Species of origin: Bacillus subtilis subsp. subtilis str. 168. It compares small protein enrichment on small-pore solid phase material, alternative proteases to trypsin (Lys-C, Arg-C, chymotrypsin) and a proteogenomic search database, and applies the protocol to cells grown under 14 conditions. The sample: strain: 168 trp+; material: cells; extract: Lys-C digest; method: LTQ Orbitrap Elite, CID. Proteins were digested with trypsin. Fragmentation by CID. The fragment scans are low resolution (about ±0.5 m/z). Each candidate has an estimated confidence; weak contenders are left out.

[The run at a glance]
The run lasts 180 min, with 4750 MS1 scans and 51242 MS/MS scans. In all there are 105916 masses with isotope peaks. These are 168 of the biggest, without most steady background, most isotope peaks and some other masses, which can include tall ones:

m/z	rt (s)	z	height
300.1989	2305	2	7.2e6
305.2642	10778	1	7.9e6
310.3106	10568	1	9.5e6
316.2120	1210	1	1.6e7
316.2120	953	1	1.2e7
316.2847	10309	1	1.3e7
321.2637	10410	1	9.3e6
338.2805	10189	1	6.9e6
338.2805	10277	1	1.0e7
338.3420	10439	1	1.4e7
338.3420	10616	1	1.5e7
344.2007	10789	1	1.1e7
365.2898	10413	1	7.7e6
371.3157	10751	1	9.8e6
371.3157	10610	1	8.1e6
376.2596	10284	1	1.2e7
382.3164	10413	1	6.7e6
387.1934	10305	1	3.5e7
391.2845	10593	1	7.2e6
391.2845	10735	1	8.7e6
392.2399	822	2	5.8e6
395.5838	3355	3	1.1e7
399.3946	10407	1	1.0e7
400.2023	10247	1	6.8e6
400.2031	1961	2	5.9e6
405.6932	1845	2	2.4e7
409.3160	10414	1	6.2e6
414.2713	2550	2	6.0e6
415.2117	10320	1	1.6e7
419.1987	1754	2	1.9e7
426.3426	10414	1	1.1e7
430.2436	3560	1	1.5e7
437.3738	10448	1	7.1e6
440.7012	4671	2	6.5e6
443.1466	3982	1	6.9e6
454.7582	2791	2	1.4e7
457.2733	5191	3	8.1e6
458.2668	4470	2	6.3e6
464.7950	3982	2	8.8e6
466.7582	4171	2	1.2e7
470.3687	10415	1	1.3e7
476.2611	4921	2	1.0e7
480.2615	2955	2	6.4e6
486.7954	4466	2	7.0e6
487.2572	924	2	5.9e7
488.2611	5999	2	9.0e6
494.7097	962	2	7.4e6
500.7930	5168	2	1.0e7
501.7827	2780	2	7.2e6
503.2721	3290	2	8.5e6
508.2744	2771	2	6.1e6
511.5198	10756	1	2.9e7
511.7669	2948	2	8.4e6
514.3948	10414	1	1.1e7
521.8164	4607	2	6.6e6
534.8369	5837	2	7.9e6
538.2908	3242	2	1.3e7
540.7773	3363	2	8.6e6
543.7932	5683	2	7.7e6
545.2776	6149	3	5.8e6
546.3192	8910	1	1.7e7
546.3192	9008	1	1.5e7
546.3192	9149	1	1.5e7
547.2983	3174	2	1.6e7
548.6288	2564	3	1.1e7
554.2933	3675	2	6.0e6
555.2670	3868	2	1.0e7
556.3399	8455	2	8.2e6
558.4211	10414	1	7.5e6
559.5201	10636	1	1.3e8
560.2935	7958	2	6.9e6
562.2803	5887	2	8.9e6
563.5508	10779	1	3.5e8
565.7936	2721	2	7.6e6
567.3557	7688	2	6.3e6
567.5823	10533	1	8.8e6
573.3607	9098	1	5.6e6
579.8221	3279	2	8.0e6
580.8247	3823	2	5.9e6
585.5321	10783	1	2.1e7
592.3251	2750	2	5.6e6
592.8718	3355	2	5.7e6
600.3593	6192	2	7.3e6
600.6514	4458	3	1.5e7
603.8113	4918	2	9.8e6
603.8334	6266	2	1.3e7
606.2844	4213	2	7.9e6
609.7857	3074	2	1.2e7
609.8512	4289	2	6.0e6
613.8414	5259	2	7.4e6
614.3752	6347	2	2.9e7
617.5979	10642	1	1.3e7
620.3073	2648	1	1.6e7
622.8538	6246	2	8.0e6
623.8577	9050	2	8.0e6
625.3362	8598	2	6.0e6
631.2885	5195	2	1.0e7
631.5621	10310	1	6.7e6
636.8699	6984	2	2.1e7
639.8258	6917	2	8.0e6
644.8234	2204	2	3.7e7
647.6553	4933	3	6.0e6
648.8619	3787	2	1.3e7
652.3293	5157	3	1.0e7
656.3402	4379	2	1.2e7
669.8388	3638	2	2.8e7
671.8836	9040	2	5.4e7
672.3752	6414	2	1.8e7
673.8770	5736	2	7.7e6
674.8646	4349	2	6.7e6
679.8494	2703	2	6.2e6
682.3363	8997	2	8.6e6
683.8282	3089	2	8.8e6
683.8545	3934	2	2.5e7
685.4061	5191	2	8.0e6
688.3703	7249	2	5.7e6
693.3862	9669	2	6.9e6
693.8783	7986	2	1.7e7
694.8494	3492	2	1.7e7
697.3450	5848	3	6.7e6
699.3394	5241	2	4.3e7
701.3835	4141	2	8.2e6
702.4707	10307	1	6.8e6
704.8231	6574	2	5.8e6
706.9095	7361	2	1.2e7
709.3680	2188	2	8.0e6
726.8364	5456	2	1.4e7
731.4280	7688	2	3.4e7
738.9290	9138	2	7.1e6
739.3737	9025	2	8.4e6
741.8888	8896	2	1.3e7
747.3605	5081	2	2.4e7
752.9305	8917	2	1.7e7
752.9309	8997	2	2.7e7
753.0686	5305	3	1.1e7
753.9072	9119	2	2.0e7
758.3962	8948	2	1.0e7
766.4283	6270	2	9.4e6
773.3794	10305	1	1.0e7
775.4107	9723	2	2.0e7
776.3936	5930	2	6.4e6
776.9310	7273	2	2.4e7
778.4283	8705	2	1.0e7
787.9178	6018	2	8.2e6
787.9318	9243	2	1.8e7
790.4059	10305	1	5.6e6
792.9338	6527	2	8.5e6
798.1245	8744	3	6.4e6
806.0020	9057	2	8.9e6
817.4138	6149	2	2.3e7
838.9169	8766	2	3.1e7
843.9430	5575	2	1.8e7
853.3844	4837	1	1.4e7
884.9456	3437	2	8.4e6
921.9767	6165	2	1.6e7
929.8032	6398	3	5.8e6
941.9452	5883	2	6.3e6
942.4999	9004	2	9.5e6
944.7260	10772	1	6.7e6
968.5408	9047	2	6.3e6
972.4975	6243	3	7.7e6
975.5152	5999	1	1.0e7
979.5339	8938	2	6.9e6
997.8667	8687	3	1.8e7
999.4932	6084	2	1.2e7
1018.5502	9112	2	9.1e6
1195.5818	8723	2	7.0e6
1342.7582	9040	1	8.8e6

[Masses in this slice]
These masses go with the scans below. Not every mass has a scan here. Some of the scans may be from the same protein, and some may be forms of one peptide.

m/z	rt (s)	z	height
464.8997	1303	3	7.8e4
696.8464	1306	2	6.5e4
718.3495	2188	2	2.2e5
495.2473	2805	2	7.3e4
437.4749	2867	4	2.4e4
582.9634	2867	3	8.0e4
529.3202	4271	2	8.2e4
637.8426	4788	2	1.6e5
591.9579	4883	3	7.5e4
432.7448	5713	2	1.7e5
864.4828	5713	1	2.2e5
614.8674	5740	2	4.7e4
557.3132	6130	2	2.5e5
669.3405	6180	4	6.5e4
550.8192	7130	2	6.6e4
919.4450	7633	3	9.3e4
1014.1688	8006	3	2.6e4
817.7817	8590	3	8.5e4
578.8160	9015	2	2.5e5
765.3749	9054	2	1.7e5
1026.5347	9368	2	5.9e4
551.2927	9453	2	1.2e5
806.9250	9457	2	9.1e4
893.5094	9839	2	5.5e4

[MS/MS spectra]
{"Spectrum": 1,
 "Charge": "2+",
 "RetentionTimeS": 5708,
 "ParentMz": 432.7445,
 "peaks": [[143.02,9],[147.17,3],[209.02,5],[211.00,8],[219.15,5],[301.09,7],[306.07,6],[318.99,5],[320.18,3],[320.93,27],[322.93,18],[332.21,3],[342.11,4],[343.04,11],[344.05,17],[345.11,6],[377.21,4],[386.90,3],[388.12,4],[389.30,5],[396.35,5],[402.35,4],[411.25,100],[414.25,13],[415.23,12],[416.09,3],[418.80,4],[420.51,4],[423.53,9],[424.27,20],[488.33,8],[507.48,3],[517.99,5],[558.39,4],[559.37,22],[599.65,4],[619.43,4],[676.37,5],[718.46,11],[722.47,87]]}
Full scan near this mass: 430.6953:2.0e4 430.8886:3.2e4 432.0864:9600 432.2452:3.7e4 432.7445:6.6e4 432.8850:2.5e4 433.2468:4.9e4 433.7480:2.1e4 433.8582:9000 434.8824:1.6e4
Candidates, best first:
1. (+43.01)-VYAELVK	strong, 85%
Fragment annotation:
- 143.02: b1+
- 147.17: y1+
- 306.07: b2+
- 377.21: b3+
- 423.53: prec-H2O++
- 559.37: y5+
- 619.43: b5+
- 718.46: b6+
- 722.47: y6+

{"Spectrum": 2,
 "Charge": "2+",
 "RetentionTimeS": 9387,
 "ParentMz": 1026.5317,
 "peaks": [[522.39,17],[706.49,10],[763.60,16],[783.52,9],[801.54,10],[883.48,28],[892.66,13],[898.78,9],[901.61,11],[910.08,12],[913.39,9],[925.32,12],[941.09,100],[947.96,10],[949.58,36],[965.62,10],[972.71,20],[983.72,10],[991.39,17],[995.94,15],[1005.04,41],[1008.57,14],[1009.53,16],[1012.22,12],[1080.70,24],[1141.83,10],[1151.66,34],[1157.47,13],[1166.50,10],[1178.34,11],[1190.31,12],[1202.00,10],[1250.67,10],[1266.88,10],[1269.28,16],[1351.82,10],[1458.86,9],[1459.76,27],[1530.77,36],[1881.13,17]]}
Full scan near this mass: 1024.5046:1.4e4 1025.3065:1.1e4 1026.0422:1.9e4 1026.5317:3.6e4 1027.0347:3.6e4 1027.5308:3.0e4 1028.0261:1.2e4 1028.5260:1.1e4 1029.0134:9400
Candidates, best first:
1. (+43.01)-QPYGIVTVAMGEGIADLFK	strong, 90%
Fragment annotation:
- 522.39: y4+
- 706.49: y6+
- 763.60: y7+
- 883.48: b8-H2O+ or y17-H2O++
- 892.66: y8+
- 901.61: b8+
- 941.09: y18++
- 949.58: y9+
- 972.71: b9+
- 1080.70: y10+
- 1151.66: y11+
- 1250.67: y12+
- 1351.82: y13+
- 1459.76: b14+
- 1530.77: b15+
- 1881.13: y18+

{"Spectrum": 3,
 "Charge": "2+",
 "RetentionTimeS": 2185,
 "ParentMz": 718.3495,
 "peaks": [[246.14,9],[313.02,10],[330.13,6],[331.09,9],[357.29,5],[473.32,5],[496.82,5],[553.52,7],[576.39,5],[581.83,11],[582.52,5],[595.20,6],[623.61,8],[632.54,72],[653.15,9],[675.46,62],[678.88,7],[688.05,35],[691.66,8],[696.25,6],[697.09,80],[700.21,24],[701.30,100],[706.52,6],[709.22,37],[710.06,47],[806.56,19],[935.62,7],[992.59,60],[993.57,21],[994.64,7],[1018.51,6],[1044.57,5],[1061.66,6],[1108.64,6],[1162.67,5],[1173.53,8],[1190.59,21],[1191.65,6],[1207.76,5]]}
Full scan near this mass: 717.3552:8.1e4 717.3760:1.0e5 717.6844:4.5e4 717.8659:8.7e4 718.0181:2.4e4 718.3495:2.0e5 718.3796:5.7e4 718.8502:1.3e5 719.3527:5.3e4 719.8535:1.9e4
Candidates, best first:
1. (+43.01)-ETGIGESTKDEVK	strong, 85%
Fragment annotation:
- 246.14: a2+ or y2+
- 313.02: b3-H2O+
- 331.09: b3+
- 357.29: y3-H2O+
- 496.82: y9++
- 553.52: y10++
- 581.83: y11++
- 632.54: y12++
- 709.22: prec-H2O++
- 806.56: y7+
- 935.62: y8+
- 992.59: y9+
- 993.57: y9+ iso1
- 1044.57: b10-NH3+
- 1061.66: b10+
- 1173.53: b11-NH3+
- 1190.59: b11+
- 1191.65: b11+ iso1

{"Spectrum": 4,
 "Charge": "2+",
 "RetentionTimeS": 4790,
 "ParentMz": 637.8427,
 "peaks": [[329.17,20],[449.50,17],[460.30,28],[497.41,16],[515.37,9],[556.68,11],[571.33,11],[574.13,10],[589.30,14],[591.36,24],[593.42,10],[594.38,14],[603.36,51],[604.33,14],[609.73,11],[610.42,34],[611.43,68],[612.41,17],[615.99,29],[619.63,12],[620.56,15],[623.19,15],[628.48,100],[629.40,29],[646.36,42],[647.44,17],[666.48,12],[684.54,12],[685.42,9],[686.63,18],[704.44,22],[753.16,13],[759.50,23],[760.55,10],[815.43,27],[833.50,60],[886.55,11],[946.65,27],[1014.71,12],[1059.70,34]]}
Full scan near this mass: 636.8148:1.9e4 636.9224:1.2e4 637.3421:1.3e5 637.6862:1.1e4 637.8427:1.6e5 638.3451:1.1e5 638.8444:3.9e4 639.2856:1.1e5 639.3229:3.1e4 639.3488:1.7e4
Candidates, best first:
1. SQLIELMAQNK	very strong, 99%
Fragment annotation:
- 329.17: b3+
- 460.30: y4+
- 571.33: b5+
- 591.36: y5+
- 594.38: y10++
- 628.48: prec-H2O++
- 666.48: b6-H2O+
- 684.54: b6+
- 704.44: y6+
- 815.43: b7+ or y7-H2O+
- 833.50: y7+
- 886.55: b8+
- 946.65: y8+
- 1014.71: b9+
- 1059.70: y9+

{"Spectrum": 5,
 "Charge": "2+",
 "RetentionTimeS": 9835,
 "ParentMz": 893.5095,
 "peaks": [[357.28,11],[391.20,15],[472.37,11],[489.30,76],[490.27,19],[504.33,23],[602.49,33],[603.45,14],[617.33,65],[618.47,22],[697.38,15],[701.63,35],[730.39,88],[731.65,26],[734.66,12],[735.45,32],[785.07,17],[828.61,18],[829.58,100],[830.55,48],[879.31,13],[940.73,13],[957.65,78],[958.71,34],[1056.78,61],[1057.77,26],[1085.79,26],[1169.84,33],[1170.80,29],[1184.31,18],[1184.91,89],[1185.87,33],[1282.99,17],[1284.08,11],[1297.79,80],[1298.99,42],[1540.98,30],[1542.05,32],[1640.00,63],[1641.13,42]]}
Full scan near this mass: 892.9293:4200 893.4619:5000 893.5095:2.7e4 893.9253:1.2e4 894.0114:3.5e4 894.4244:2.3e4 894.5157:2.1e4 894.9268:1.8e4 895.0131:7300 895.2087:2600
Candidates, best first:
1. (+43.01)-EAFLLLVQQVINEVK	strong, 90%
Fragment annotation:
- 357.28: y3-H2O+
- 391.20: b3+
- 472.37: y4-NH3+
- 489.30: y4+
- 490.27: y4+ iso1
- 504.33: b4+
- 602.49: y5+
- 603.45: y5+ iso1
- 617.33: b5+
- 618.47: b5+ iso1
- 701.63: y6+
- 730.39: b6+
- 829.58: y7+
- 830.55: y7+ iso1
- 940.73: b8-NH3+ or y8-NH3+
- 957.65: y8+
- 958.71: y8+ iso1
- 1056.78: y9+
- 1057.77: y9+ iso1
- 1085.79: b9+
- 1169.84: y10+
- 1170.80: y10+ iso1
- 1184.91: b10+
- 1185.87: b10+ iso1
- 1282.99: y11+
- 1284.08: y11+ iso1
- 1297.79: b11+
- 1298.99: b11+ iso1
- 1540.98: b13+
- 1542.05: b13+ iso1
- 1640.00: b14+
- 1641.13: b14+ iso1

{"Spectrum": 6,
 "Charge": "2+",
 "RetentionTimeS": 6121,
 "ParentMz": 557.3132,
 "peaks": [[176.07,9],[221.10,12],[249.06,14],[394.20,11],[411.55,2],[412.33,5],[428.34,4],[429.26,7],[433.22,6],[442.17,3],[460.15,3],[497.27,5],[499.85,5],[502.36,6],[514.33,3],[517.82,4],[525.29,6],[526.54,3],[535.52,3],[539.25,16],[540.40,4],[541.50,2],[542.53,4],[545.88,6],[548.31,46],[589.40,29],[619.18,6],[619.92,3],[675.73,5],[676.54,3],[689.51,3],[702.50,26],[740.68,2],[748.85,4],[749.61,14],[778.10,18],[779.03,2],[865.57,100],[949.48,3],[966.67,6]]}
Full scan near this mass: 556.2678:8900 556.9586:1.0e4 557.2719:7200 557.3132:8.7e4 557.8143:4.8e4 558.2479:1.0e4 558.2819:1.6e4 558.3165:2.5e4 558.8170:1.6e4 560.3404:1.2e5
Candidates, best first:
1. FTYLSEILK	very strong, 99%
Fragment annotation:
- 221.10: a2+
- 249.06: b2+
- 394.20: b3-H2O+
- 412.33: b3+
- 502.36: y4+
- 525.29: b4+
- 548.31: prec-H2O++
- 589.40: y5+
- 702.50: y6+
- 865.57: y7+
- 966.67: y8+

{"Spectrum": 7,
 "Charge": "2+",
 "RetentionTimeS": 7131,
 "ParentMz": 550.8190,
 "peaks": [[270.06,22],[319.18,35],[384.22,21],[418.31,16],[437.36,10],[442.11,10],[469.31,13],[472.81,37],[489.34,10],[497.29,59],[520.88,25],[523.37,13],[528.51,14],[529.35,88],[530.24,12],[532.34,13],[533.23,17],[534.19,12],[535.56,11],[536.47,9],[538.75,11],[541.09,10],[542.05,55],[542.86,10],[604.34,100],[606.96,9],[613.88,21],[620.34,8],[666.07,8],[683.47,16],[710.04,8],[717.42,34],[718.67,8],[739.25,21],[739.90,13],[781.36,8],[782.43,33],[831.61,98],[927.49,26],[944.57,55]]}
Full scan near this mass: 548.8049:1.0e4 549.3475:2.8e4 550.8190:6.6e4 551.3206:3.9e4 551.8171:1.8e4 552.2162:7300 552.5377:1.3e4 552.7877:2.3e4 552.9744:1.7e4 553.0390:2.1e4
Candidates, best first:
1. (+43.01)-LINIDAVTAK	strong, 85%
Fragment annotation:
- 270.06: b2+
- 319.18: y3+
- 384.22: b3+
- 418.31: y4+
- 469.31: a4+
- 472.81: y9++
- 489.34: y5+
- 497.29: b4+
- 542.05: prec-H2O++
- 604.34: y6+
- 683.47: b6+
- 717.42: y7+
- 782.43: b7+
- 831.61: y8+
- 927.49: y9-NH3+
- 944.57: y9+

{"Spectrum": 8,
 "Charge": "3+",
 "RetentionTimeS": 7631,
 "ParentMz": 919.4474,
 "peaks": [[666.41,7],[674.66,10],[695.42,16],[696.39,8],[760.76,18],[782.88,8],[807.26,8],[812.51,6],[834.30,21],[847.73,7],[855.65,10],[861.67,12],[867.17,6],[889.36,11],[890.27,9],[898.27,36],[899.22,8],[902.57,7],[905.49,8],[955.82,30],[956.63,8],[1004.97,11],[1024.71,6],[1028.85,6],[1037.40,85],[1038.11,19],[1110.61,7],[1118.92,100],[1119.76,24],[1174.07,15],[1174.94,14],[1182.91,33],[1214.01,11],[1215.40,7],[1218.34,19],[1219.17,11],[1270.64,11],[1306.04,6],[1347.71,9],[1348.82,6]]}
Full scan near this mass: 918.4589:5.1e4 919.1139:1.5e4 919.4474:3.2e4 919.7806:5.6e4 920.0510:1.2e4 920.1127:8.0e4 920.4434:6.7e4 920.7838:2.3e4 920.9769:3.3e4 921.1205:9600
Candidates, best first:
1. SSFAQYYDQFATPLLITDPAHNEK	very strong, 99%
Fragment annotation:
- 674.66: y12++
- 695.42: y6+
- 760.76: y14++
- 812.51: y21+++
- 834.30: y15++
- 861.67: y22+++
- 867.17: b15++
- 898.27: y16++
- 955.82: y17++
- 1024.71: y9+
- 1037.40: y18++
- 1118.92: y19++
- 1182.91: y20++
- 1218.34: y21++
- 1347.71: y12+
- 1348.82: y12+ iso1

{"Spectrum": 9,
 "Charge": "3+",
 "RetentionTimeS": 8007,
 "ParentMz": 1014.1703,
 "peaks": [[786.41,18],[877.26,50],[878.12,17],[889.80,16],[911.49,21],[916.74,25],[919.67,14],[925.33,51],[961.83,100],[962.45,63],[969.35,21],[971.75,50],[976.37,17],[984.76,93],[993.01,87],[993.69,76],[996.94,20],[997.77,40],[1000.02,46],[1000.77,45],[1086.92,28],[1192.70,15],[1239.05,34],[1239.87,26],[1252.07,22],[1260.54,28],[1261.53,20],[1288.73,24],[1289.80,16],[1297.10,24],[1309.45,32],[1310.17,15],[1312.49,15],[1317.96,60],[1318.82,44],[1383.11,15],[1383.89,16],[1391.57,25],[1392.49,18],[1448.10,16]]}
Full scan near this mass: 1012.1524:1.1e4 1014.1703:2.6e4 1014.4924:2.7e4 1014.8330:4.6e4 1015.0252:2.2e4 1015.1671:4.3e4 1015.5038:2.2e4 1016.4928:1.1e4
Candidates, best first: no confident match

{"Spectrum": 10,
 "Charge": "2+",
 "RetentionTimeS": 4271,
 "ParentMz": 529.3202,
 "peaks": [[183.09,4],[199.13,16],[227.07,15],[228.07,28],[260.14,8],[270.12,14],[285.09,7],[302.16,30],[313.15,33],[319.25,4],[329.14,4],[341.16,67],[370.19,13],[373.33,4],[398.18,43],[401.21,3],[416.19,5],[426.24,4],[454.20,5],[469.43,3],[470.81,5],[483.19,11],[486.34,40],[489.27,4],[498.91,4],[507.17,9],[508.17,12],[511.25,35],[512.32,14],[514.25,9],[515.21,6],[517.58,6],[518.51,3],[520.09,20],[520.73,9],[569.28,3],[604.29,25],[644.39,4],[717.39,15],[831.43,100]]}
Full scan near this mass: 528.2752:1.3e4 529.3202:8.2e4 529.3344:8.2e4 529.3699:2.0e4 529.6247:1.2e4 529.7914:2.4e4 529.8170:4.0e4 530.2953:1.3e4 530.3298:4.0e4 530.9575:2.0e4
Against scan 7, this peptide measures about 43.00 Da lighter. The peaks in common include that scan's y3+, y5+, y6+, y7+ and y8+. Shifted by that mass: that scan's b2+ to 227.07, b3+ to 341.16, b4+ to 454.20.
Candidates, best first:
1. LINIDAVTAK	strong, 90%
Fragment annotation:
- 199.13: a2+
- 227.07: b2+
- 302.16: y3-NH3+
- 313.15: a3+
- 319.25: y3+
- 341.16: b3+
- 401.21: y4-NH3+
- 416.19: y8++
- 426.24: a4+
- 454.20: b4+
- 489.27: y5+
- 520.09: prec-H2O++
- 569.28: b5+
- 604.29: y6+
- 717.39: y7+
- 831.43: y8+

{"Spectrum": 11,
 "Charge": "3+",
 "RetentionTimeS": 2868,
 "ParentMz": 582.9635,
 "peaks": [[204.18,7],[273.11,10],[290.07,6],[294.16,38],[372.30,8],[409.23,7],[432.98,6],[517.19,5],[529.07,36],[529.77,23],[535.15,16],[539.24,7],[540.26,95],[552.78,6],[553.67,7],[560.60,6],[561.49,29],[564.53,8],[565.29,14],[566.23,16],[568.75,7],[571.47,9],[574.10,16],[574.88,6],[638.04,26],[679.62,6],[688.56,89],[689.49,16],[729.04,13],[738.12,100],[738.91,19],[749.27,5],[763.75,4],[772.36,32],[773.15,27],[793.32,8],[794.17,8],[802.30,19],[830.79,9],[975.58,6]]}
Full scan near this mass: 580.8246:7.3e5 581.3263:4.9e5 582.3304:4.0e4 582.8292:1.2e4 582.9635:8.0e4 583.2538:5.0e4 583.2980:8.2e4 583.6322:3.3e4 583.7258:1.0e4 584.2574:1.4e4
Candidates, best first:
1. SGQVTFSVRDTHIDGK	very strong, 99%
Fragment annotation:
- 204.18: y2+
- 273.11: b3+
- 372.30: b4+
- 535.15: y14+++
- 539.24: b10++
- 564.53: y10++
- 638.04: y11++
- 688.56: y12++
- 729.04: y13-H2O++
- 738.12: y13++
- 772.36: b14++
- 802.30: y14++
- 830.79: y15++

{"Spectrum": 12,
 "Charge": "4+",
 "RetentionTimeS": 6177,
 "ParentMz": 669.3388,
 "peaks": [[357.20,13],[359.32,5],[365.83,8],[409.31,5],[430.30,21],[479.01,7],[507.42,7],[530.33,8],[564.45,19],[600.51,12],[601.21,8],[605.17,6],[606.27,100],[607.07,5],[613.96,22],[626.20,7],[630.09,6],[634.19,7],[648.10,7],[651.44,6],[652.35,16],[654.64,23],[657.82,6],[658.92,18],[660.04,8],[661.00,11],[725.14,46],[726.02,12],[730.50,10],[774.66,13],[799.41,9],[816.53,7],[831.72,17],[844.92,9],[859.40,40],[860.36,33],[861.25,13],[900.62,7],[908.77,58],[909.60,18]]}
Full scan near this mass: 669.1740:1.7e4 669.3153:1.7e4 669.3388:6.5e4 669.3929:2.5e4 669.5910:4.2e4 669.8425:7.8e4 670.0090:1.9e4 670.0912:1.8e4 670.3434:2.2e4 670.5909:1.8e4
Candidates, best first:
1. (+43.01)-VHIHAEEPGNVLNYAQHYGELIK	strong, 85%
Fragment annotation:
- 365.83: b6++
- 430.30: b7++ or y7++
- 507.42: b9++
- 530.33: b4+
- 564.45: b10++
- 601.21: b5+
- 606.27: y16+++ or b16+++
- 613.96: b11++
- 725.14: y12++
- 730.50: b6+
- 774.66: y13++
- 799.41: y21+++
- 831.72: y14++
- 859.40: y7+ or b7+
- 908.77: y16++ or b16++

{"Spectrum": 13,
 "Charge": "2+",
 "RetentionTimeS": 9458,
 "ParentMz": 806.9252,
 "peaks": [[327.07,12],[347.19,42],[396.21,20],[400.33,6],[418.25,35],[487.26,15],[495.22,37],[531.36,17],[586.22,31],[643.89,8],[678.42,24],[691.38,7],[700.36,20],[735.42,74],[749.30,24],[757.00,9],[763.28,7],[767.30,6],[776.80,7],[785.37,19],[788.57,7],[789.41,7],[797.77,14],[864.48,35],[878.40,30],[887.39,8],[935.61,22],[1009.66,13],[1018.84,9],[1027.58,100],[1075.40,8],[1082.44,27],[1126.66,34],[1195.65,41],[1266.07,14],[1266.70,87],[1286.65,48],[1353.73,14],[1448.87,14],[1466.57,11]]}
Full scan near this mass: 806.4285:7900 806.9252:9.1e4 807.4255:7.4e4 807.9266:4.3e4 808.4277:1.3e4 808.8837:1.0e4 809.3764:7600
Candidates, best first:
1. (+43.01)-GLLC(+57.02)VYEGFLASLK	strong, 90%
Fragment annotation:
- 327.07: b3+
- 347.19: y3+
- 400.33: y4-H2O+
- 418.25: y4+
- 487.26: b4+
- 531.36: y5+
- 586.22: b5+
- 643.89: y11++
- 678.42: y6+
- 691.38: y12-H2O++
- 700.36: y12++
- 735.42: y7+
- 749.30: b6+
- 757.00: y13++
- 797.77: prec-H2O++
- 864.48: y8+
- 878.40: b7+
- 935.61: b8+
- 1027.58: y9+
- 1082.44: b9+
- 1126.66: y10+
- 1195.65: b10+
- 1266.70: b11+
- 1286.65: y11+
- 1353.73: b12+
- 1448.87: b13-H2O+

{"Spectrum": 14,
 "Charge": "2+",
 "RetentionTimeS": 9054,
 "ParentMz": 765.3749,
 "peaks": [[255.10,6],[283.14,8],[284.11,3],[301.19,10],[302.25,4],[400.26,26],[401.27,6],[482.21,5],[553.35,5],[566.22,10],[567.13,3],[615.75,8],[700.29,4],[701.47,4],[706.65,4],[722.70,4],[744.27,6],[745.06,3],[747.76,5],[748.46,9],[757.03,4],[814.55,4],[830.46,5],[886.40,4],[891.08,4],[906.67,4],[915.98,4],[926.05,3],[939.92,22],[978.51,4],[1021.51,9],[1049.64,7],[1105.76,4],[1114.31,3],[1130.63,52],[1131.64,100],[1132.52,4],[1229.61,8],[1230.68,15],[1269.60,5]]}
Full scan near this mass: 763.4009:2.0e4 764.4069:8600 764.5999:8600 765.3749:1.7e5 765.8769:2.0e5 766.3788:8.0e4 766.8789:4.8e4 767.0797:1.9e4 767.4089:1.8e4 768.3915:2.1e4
Candidates, best first:
1. (+43.01)-GSIVPFWFAGYDK	moderate, 80%
Fragment annotation:
- 283.14: b3-H2O+
- 301.19: b3+
- 400.26: b4+
- 401.27: b4+ iso1
- 482.21: y4+
- 553.35: y5+
- 566.22: y9++
- 700.29: y6+
- 830.46: b7+
- 886.40: y7+
- 1130.63: y9+
- 1229.61: y10+

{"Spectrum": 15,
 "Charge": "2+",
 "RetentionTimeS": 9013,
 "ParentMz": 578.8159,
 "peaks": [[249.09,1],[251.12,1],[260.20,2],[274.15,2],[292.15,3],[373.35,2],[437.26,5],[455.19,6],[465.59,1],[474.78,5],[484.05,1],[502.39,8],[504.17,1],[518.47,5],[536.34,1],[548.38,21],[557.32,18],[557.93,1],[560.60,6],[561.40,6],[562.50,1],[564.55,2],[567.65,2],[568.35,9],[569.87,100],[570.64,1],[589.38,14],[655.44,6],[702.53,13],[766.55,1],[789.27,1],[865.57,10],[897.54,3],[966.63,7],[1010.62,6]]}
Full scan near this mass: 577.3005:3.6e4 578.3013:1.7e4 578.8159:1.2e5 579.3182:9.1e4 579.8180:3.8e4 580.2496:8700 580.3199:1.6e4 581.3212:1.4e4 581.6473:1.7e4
Relative to scan 6, this peptide measures about 43.01 Da heavier. The peaks in common include scan 6's y4+, y5+, y6+, y7+ and y8+. Shifted by that mass: scan 6's b2+ to 292.15, b3+ to 455.19, b4+ to 568.35.
Candidates, best first:
1. (+43.01)-FTYLSEILK	strong, 90%
Fragment annotation:
- 274.15: b2-H2O+
- 292.15: b2+
- 373.35: y3+
- 437.26: b3-H2O+
- 455.19: b3+
- 502.39: y4+
- 568.35: b4+
- 569.87: prec-H2O++
- 589.38: y5+
- 655.44: b5+
- 702.53: y6+
- 865.57: y7+
- 897.54: b7+
- 966.63: y8+
- 1010.62: b8+

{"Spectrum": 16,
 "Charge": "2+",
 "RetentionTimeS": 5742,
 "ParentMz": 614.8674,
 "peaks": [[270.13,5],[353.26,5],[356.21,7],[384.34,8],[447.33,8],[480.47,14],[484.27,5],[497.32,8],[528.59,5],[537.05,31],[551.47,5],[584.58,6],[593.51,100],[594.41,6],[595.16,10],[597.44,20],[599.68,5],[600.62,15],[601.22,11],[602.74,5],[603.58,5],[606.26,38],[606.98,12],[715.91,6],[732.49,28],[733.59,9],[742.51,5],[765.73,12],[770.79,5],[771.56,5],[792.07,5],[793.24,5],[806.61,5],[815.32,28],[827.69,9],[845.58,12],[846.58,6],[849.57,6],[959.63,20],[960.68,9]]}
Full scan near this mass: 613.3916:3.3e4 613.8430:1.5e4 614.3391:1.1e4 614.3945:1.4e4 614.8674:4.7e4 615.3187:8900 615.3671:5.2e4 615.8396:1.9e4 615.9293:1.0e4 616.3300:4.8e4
Relative to scan 7, the neutral mass is about 128.10 Da heavier. Shared peaks include that scan's b2+, b3+ and b4+. Shifted by that mass, divided by the ion's charge: that scan's y3+ to 447.33 (y4+ here), y6+ to 732.49 (y7+ here), y7+ to 845.58 (y8+ here), y8+ to 959.63 (y9+ here), y9++ to 537.05 (y10++ here).
Candidates, best first:
1. (+43.01)-LINIDAVTAKK	strong, 85%
Fragment annotation:
- 270.13: b2+
- 356.21: a3+
- 384.34: b3+
- 447.33: y4+
- 480.47: y9++ or b4-NH3+
- 497.32: b4+
- 537.05: y10++
- 606.26: prec-H2O++
- 732.49: y7+
- 733.59: y7+ iso1
- 845.58: y8+
- 846.58: y8+ iso1
- 959.63: y9+
- 960.68: y9+ iso1

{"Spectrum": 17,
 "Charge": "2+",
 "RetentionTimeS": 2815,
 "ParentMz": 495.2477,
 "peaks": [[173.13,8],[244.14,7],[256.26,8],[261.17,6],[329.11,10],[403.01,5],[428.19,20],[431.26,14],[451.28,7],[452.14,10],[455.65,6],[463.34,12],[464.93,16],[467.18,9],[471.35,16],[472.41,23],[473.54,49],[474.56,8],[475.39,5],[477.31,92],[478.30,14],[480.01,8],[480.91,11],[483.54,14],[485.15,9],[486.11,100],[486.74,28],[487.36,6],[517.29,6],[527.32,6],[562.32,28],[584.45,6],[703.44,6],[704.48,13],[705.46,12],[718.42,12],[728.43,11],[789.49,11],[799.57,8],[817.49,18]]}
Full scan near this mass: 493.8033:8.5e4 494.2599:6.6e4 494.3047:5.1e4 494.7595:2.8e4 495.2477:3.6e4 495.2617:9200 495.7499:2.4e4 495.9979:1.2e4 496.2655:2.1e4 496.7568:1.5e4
Candidates, best first:
1. (+43.01)-EVGVVDSGGK	strong, 90%
Fragment annotation:
- 173.13: b1+
- 261.17: y3+
- 329.11: b3+
- 428.19: b4+
- 463.34: y5+
- 486.11: prec-H2O++
- 527.32: b5+
- 562.32: y6+
- 718.42: y8+
- 817.49: y9+

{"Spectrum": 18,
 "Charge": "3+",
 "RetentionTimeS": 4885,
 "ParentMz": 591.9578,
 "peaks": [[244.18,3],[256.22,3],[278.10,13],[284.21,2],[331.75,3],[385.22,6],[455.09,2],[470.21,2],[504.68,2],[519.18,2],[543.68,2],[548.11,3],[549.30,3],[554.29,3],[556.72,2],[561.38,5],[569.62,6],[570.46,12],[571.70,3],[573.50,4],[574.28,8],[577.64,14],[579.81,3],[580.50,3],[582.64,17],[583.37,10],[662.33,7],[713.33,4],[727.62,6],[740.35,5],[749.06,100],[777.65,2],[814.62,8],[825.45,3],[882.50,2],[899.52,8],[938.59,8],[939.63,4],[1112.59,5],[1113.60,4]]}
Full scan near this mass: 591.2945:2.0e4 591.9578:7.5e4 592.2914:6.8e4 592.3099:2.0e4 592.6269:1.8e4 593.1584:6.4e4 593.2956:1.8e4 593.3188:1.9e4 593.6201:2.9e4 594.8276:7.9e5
Candidates, best first:
1. (+43.01)-IRYGEYTADLRDMK	moderate, 80%
Fragment annotation:
- 278.10: y2+
- 749.06: b12++
- 814.62: b13++
- 825.45: b6+

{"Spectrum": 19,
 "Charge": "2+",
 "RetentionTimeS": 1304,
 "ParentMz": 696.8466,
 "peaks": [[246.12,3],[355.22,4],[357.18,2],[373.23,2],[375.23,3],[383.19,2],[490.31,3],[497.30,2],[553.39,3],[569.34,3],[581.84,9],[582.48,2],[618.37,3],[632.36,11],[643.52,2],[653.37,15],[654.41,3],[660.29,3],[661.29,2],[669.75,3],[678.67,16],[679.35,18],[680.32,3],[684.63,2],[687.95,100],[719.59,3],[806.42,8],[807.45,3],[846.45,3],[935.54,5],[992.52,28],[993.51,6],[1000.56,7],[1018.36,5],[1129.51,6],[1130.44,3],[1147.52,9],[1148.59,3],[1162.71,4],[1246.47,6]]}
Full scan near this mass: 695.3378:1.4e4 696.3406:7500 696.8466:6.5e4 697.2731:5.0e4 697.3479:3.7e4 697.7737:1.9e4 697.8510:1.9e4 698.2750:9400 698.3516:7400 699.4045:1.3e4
Against scan 3, the neutral mass is about 43.01 Da lighter. Recurring here: scan 3's y7+, y8+, y9+, y10++, y11++ and y12++. Moved by the same mass: scan 3's b10+ to 1018.36, b11+ to 1147.52.
Candidates, best first:
1. ETGIGESTKDEVK	very strong, 99%
Fragment annotation:
- 246.12: y2+
- 357.18: y3-H2O+
- 373.23: a4+
- 375.23: y3+
- 383.19: b4-H2O+
- 490.31: y4+
- 553.39: y10++
- 569.34: b6-H2O+
- 581.84: y11++
- 618.37: y5+
- 632.36: y12++
- 687.95: prec-H2O++
- 806.42: y7+
- 807.45: y7+ iso1
- 935.54: y8+
- 992.52: y9+
- 993.51: y9+ iso1
- 1000.56: b10-H2O+
- 1018.36: b10+
- 1129.51: b11-H2O+
- 1147.52: b11+
- 1148.59: b11+ iso1
- 1162.71: y11+
- 1246.47: b12+

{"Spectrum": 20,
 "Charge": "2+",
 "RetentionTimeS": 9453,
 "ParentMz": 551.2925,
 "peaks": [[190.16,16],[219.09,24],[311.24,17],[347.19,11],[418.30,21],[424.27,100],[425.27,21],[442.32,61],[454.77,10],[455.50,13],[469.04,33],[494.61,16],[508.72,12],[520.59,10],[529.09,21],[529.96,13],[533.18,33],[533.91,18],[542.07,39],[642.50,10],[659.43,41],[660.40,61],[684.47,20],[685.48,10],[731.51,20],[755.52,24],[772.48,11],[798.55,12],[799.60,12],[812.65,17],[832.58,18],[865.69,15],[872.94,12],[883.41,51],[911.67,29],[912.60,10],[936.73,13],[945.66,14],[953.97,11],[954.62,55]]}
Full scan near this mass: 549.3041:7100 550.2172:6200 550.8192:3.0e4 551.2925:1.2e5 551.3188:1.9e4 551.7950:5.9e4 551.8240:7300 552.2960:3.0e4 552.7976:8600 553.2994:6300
Candidates, best first:
1. (+43.01)-LLTALEAGAAE	strong, 90%
Fragment annotation:
- 219.09: y2+
- 347.19: y4+
- 418.30: y5+
- 424.27: b4-H2O+
- 425.27: b4-H2O+ iso1
- 442.32: b4+
- 542.07: prec-H2O++
- 660.40: y7+
- 684.47: b6+
- 685.48: b6+ iso1
- 731.51: y8+
- 755.52: b7+
- 812.65: b8+
- 832.58: y9+
- 945.66: y10+
- 954.62: b10+

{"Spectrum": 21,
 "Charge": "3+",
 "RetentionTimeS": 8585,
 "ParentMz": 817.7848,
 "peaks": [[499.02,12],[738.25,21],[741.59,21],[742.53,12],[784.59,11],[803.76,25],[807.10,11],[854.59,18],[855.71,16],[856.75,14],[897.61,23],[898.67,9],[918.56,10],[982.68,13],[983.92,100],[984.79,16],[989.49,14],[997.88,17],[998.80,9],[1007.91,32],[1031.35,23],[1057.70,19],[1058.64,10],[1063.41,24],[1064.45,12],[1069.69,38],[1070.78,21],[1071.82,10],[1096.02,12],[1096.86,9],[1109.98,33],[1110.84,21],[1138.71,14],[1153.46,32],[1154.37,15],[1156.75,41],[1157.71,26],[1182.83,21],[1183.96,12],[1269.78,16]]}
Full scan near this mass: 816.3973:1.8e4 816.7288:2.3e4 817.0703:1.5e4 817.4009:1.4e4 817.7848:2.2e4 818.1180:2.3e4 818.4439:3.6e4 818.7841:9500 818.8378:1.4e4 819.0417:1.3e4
Candidates, best first:
1. (+43.01)-GLLMGARGNSGVILSQLFRGFSK	moderate, 80%
Fragment annotation:
- 741.59: y6+
- 784.59: y22+++
- 854.59: y7+
- 982.68: y8+
- 997.88: y19++
- 1007.91: b19++
- 1057.70: b11+
- 1058.64: b11+ iso1
- 1063.41: y20++
- 1069.69: y9+
- 1070.78: y9+ iso1
- 1109.98: b21++
- 1138.71: b12-H2O+
- 1153.46: b22++
- 1156.75: b12+
- 1157.71: b12+ iso1
- 1182.83: y10+
- 1183.96: y10+ iso1
- 1269.78: b13+

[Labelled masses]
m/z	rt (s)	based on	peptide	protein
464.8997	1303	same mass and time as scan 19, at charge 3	ETGIGESTKDEVK	treP
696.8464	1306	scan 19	ETGIGESTKDEVK	treP
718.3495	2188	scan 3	(+43.01)-ETGIGESTKDEVK	treP
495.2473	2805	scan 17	(+43.01)-EVGVVDSGGK	yloV
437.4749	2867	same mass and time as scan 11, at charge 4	SGQVTFSVRDTHIDGK	yloV
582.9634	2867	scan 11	SGQVTFSVRDTHIDGK	yloV
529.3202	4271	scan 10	LINIDAVTAK	melE
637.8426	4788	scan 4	SQLIELMAQNK	melE
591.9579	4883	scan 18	(+43.01)-IRYGEYTADLRDMK (uncertain)	melE, if the peptide is right
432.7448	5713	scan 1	(+43.01)-VYAELVK	treP
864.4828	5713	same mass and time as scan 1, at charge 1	(+43.01)-VYAELVK	treP
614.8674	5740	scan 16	(+43.01)-LINIDAVTAKK	melE
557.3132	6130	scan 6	FTYLSEILK	melE
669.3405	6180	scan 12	(+43.01)-VHIHAEEPGNVLNYAQHYGELIK	yloV
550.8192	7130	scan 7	(+43.01)-LINIDAVTAK	melE
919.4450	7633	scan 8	SSFAQYYDQFATPLLITDPAHNEK	melE
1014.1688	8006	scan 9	unknown	-
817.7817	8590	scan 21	(+43.01)-GLLMGARGNSGVILSQLFRGFSK (uncertain)	yloV, if the peptide is right
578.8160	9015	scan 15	(+43.01)-FTYLSEILK	melE
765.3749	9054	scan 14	(+43.01)-GSIVPFWFAGYDK (uncertain)	melE, if the peptide is right
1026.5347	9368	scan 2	(+43.01)-QPYGIVTVAMGEGIADLFK	yloV
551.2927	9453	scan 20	(+43.01)-LLTALEAGAAE	fliH
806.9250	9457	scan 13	(+43.01)-GLLC(+57.02)VYEGFLASLK	yloV
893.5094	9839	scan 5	(+43.01)-EAFLLLVQQVINEVK	fliH

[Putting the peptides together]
- Scans 1, 3 and 19: 2 peptides of PTS system trehalose-specific EIIBC component (treP, P39794). These scans cover residues 74-93 of its 470 residues.
- Scans 2, 11, 12, 13 and 17: 5 peptides of Protein YloV (yloV, O34751). These scans cover residues 181-204, 284-306, 336-354 and 451-466 of its 553 residues. Scan 21 may belong here too.
- Scans 4, 6, 7, 8, 10, 15 and 16: 5 peptides of Melibiose/raffinose/stachyose-binding protein MelE (melE, O34335). These scans cover residues 190-213, 226-234 and 241-262 of its 426 residues. Scans 14 and 18 may belong here too.
- Scans 5 and 20: 2 peptides of Probable flagellar assembly protein FliH (fliH, P23449). These scans cover residues 113-127 and 198-208 of its 208 residues.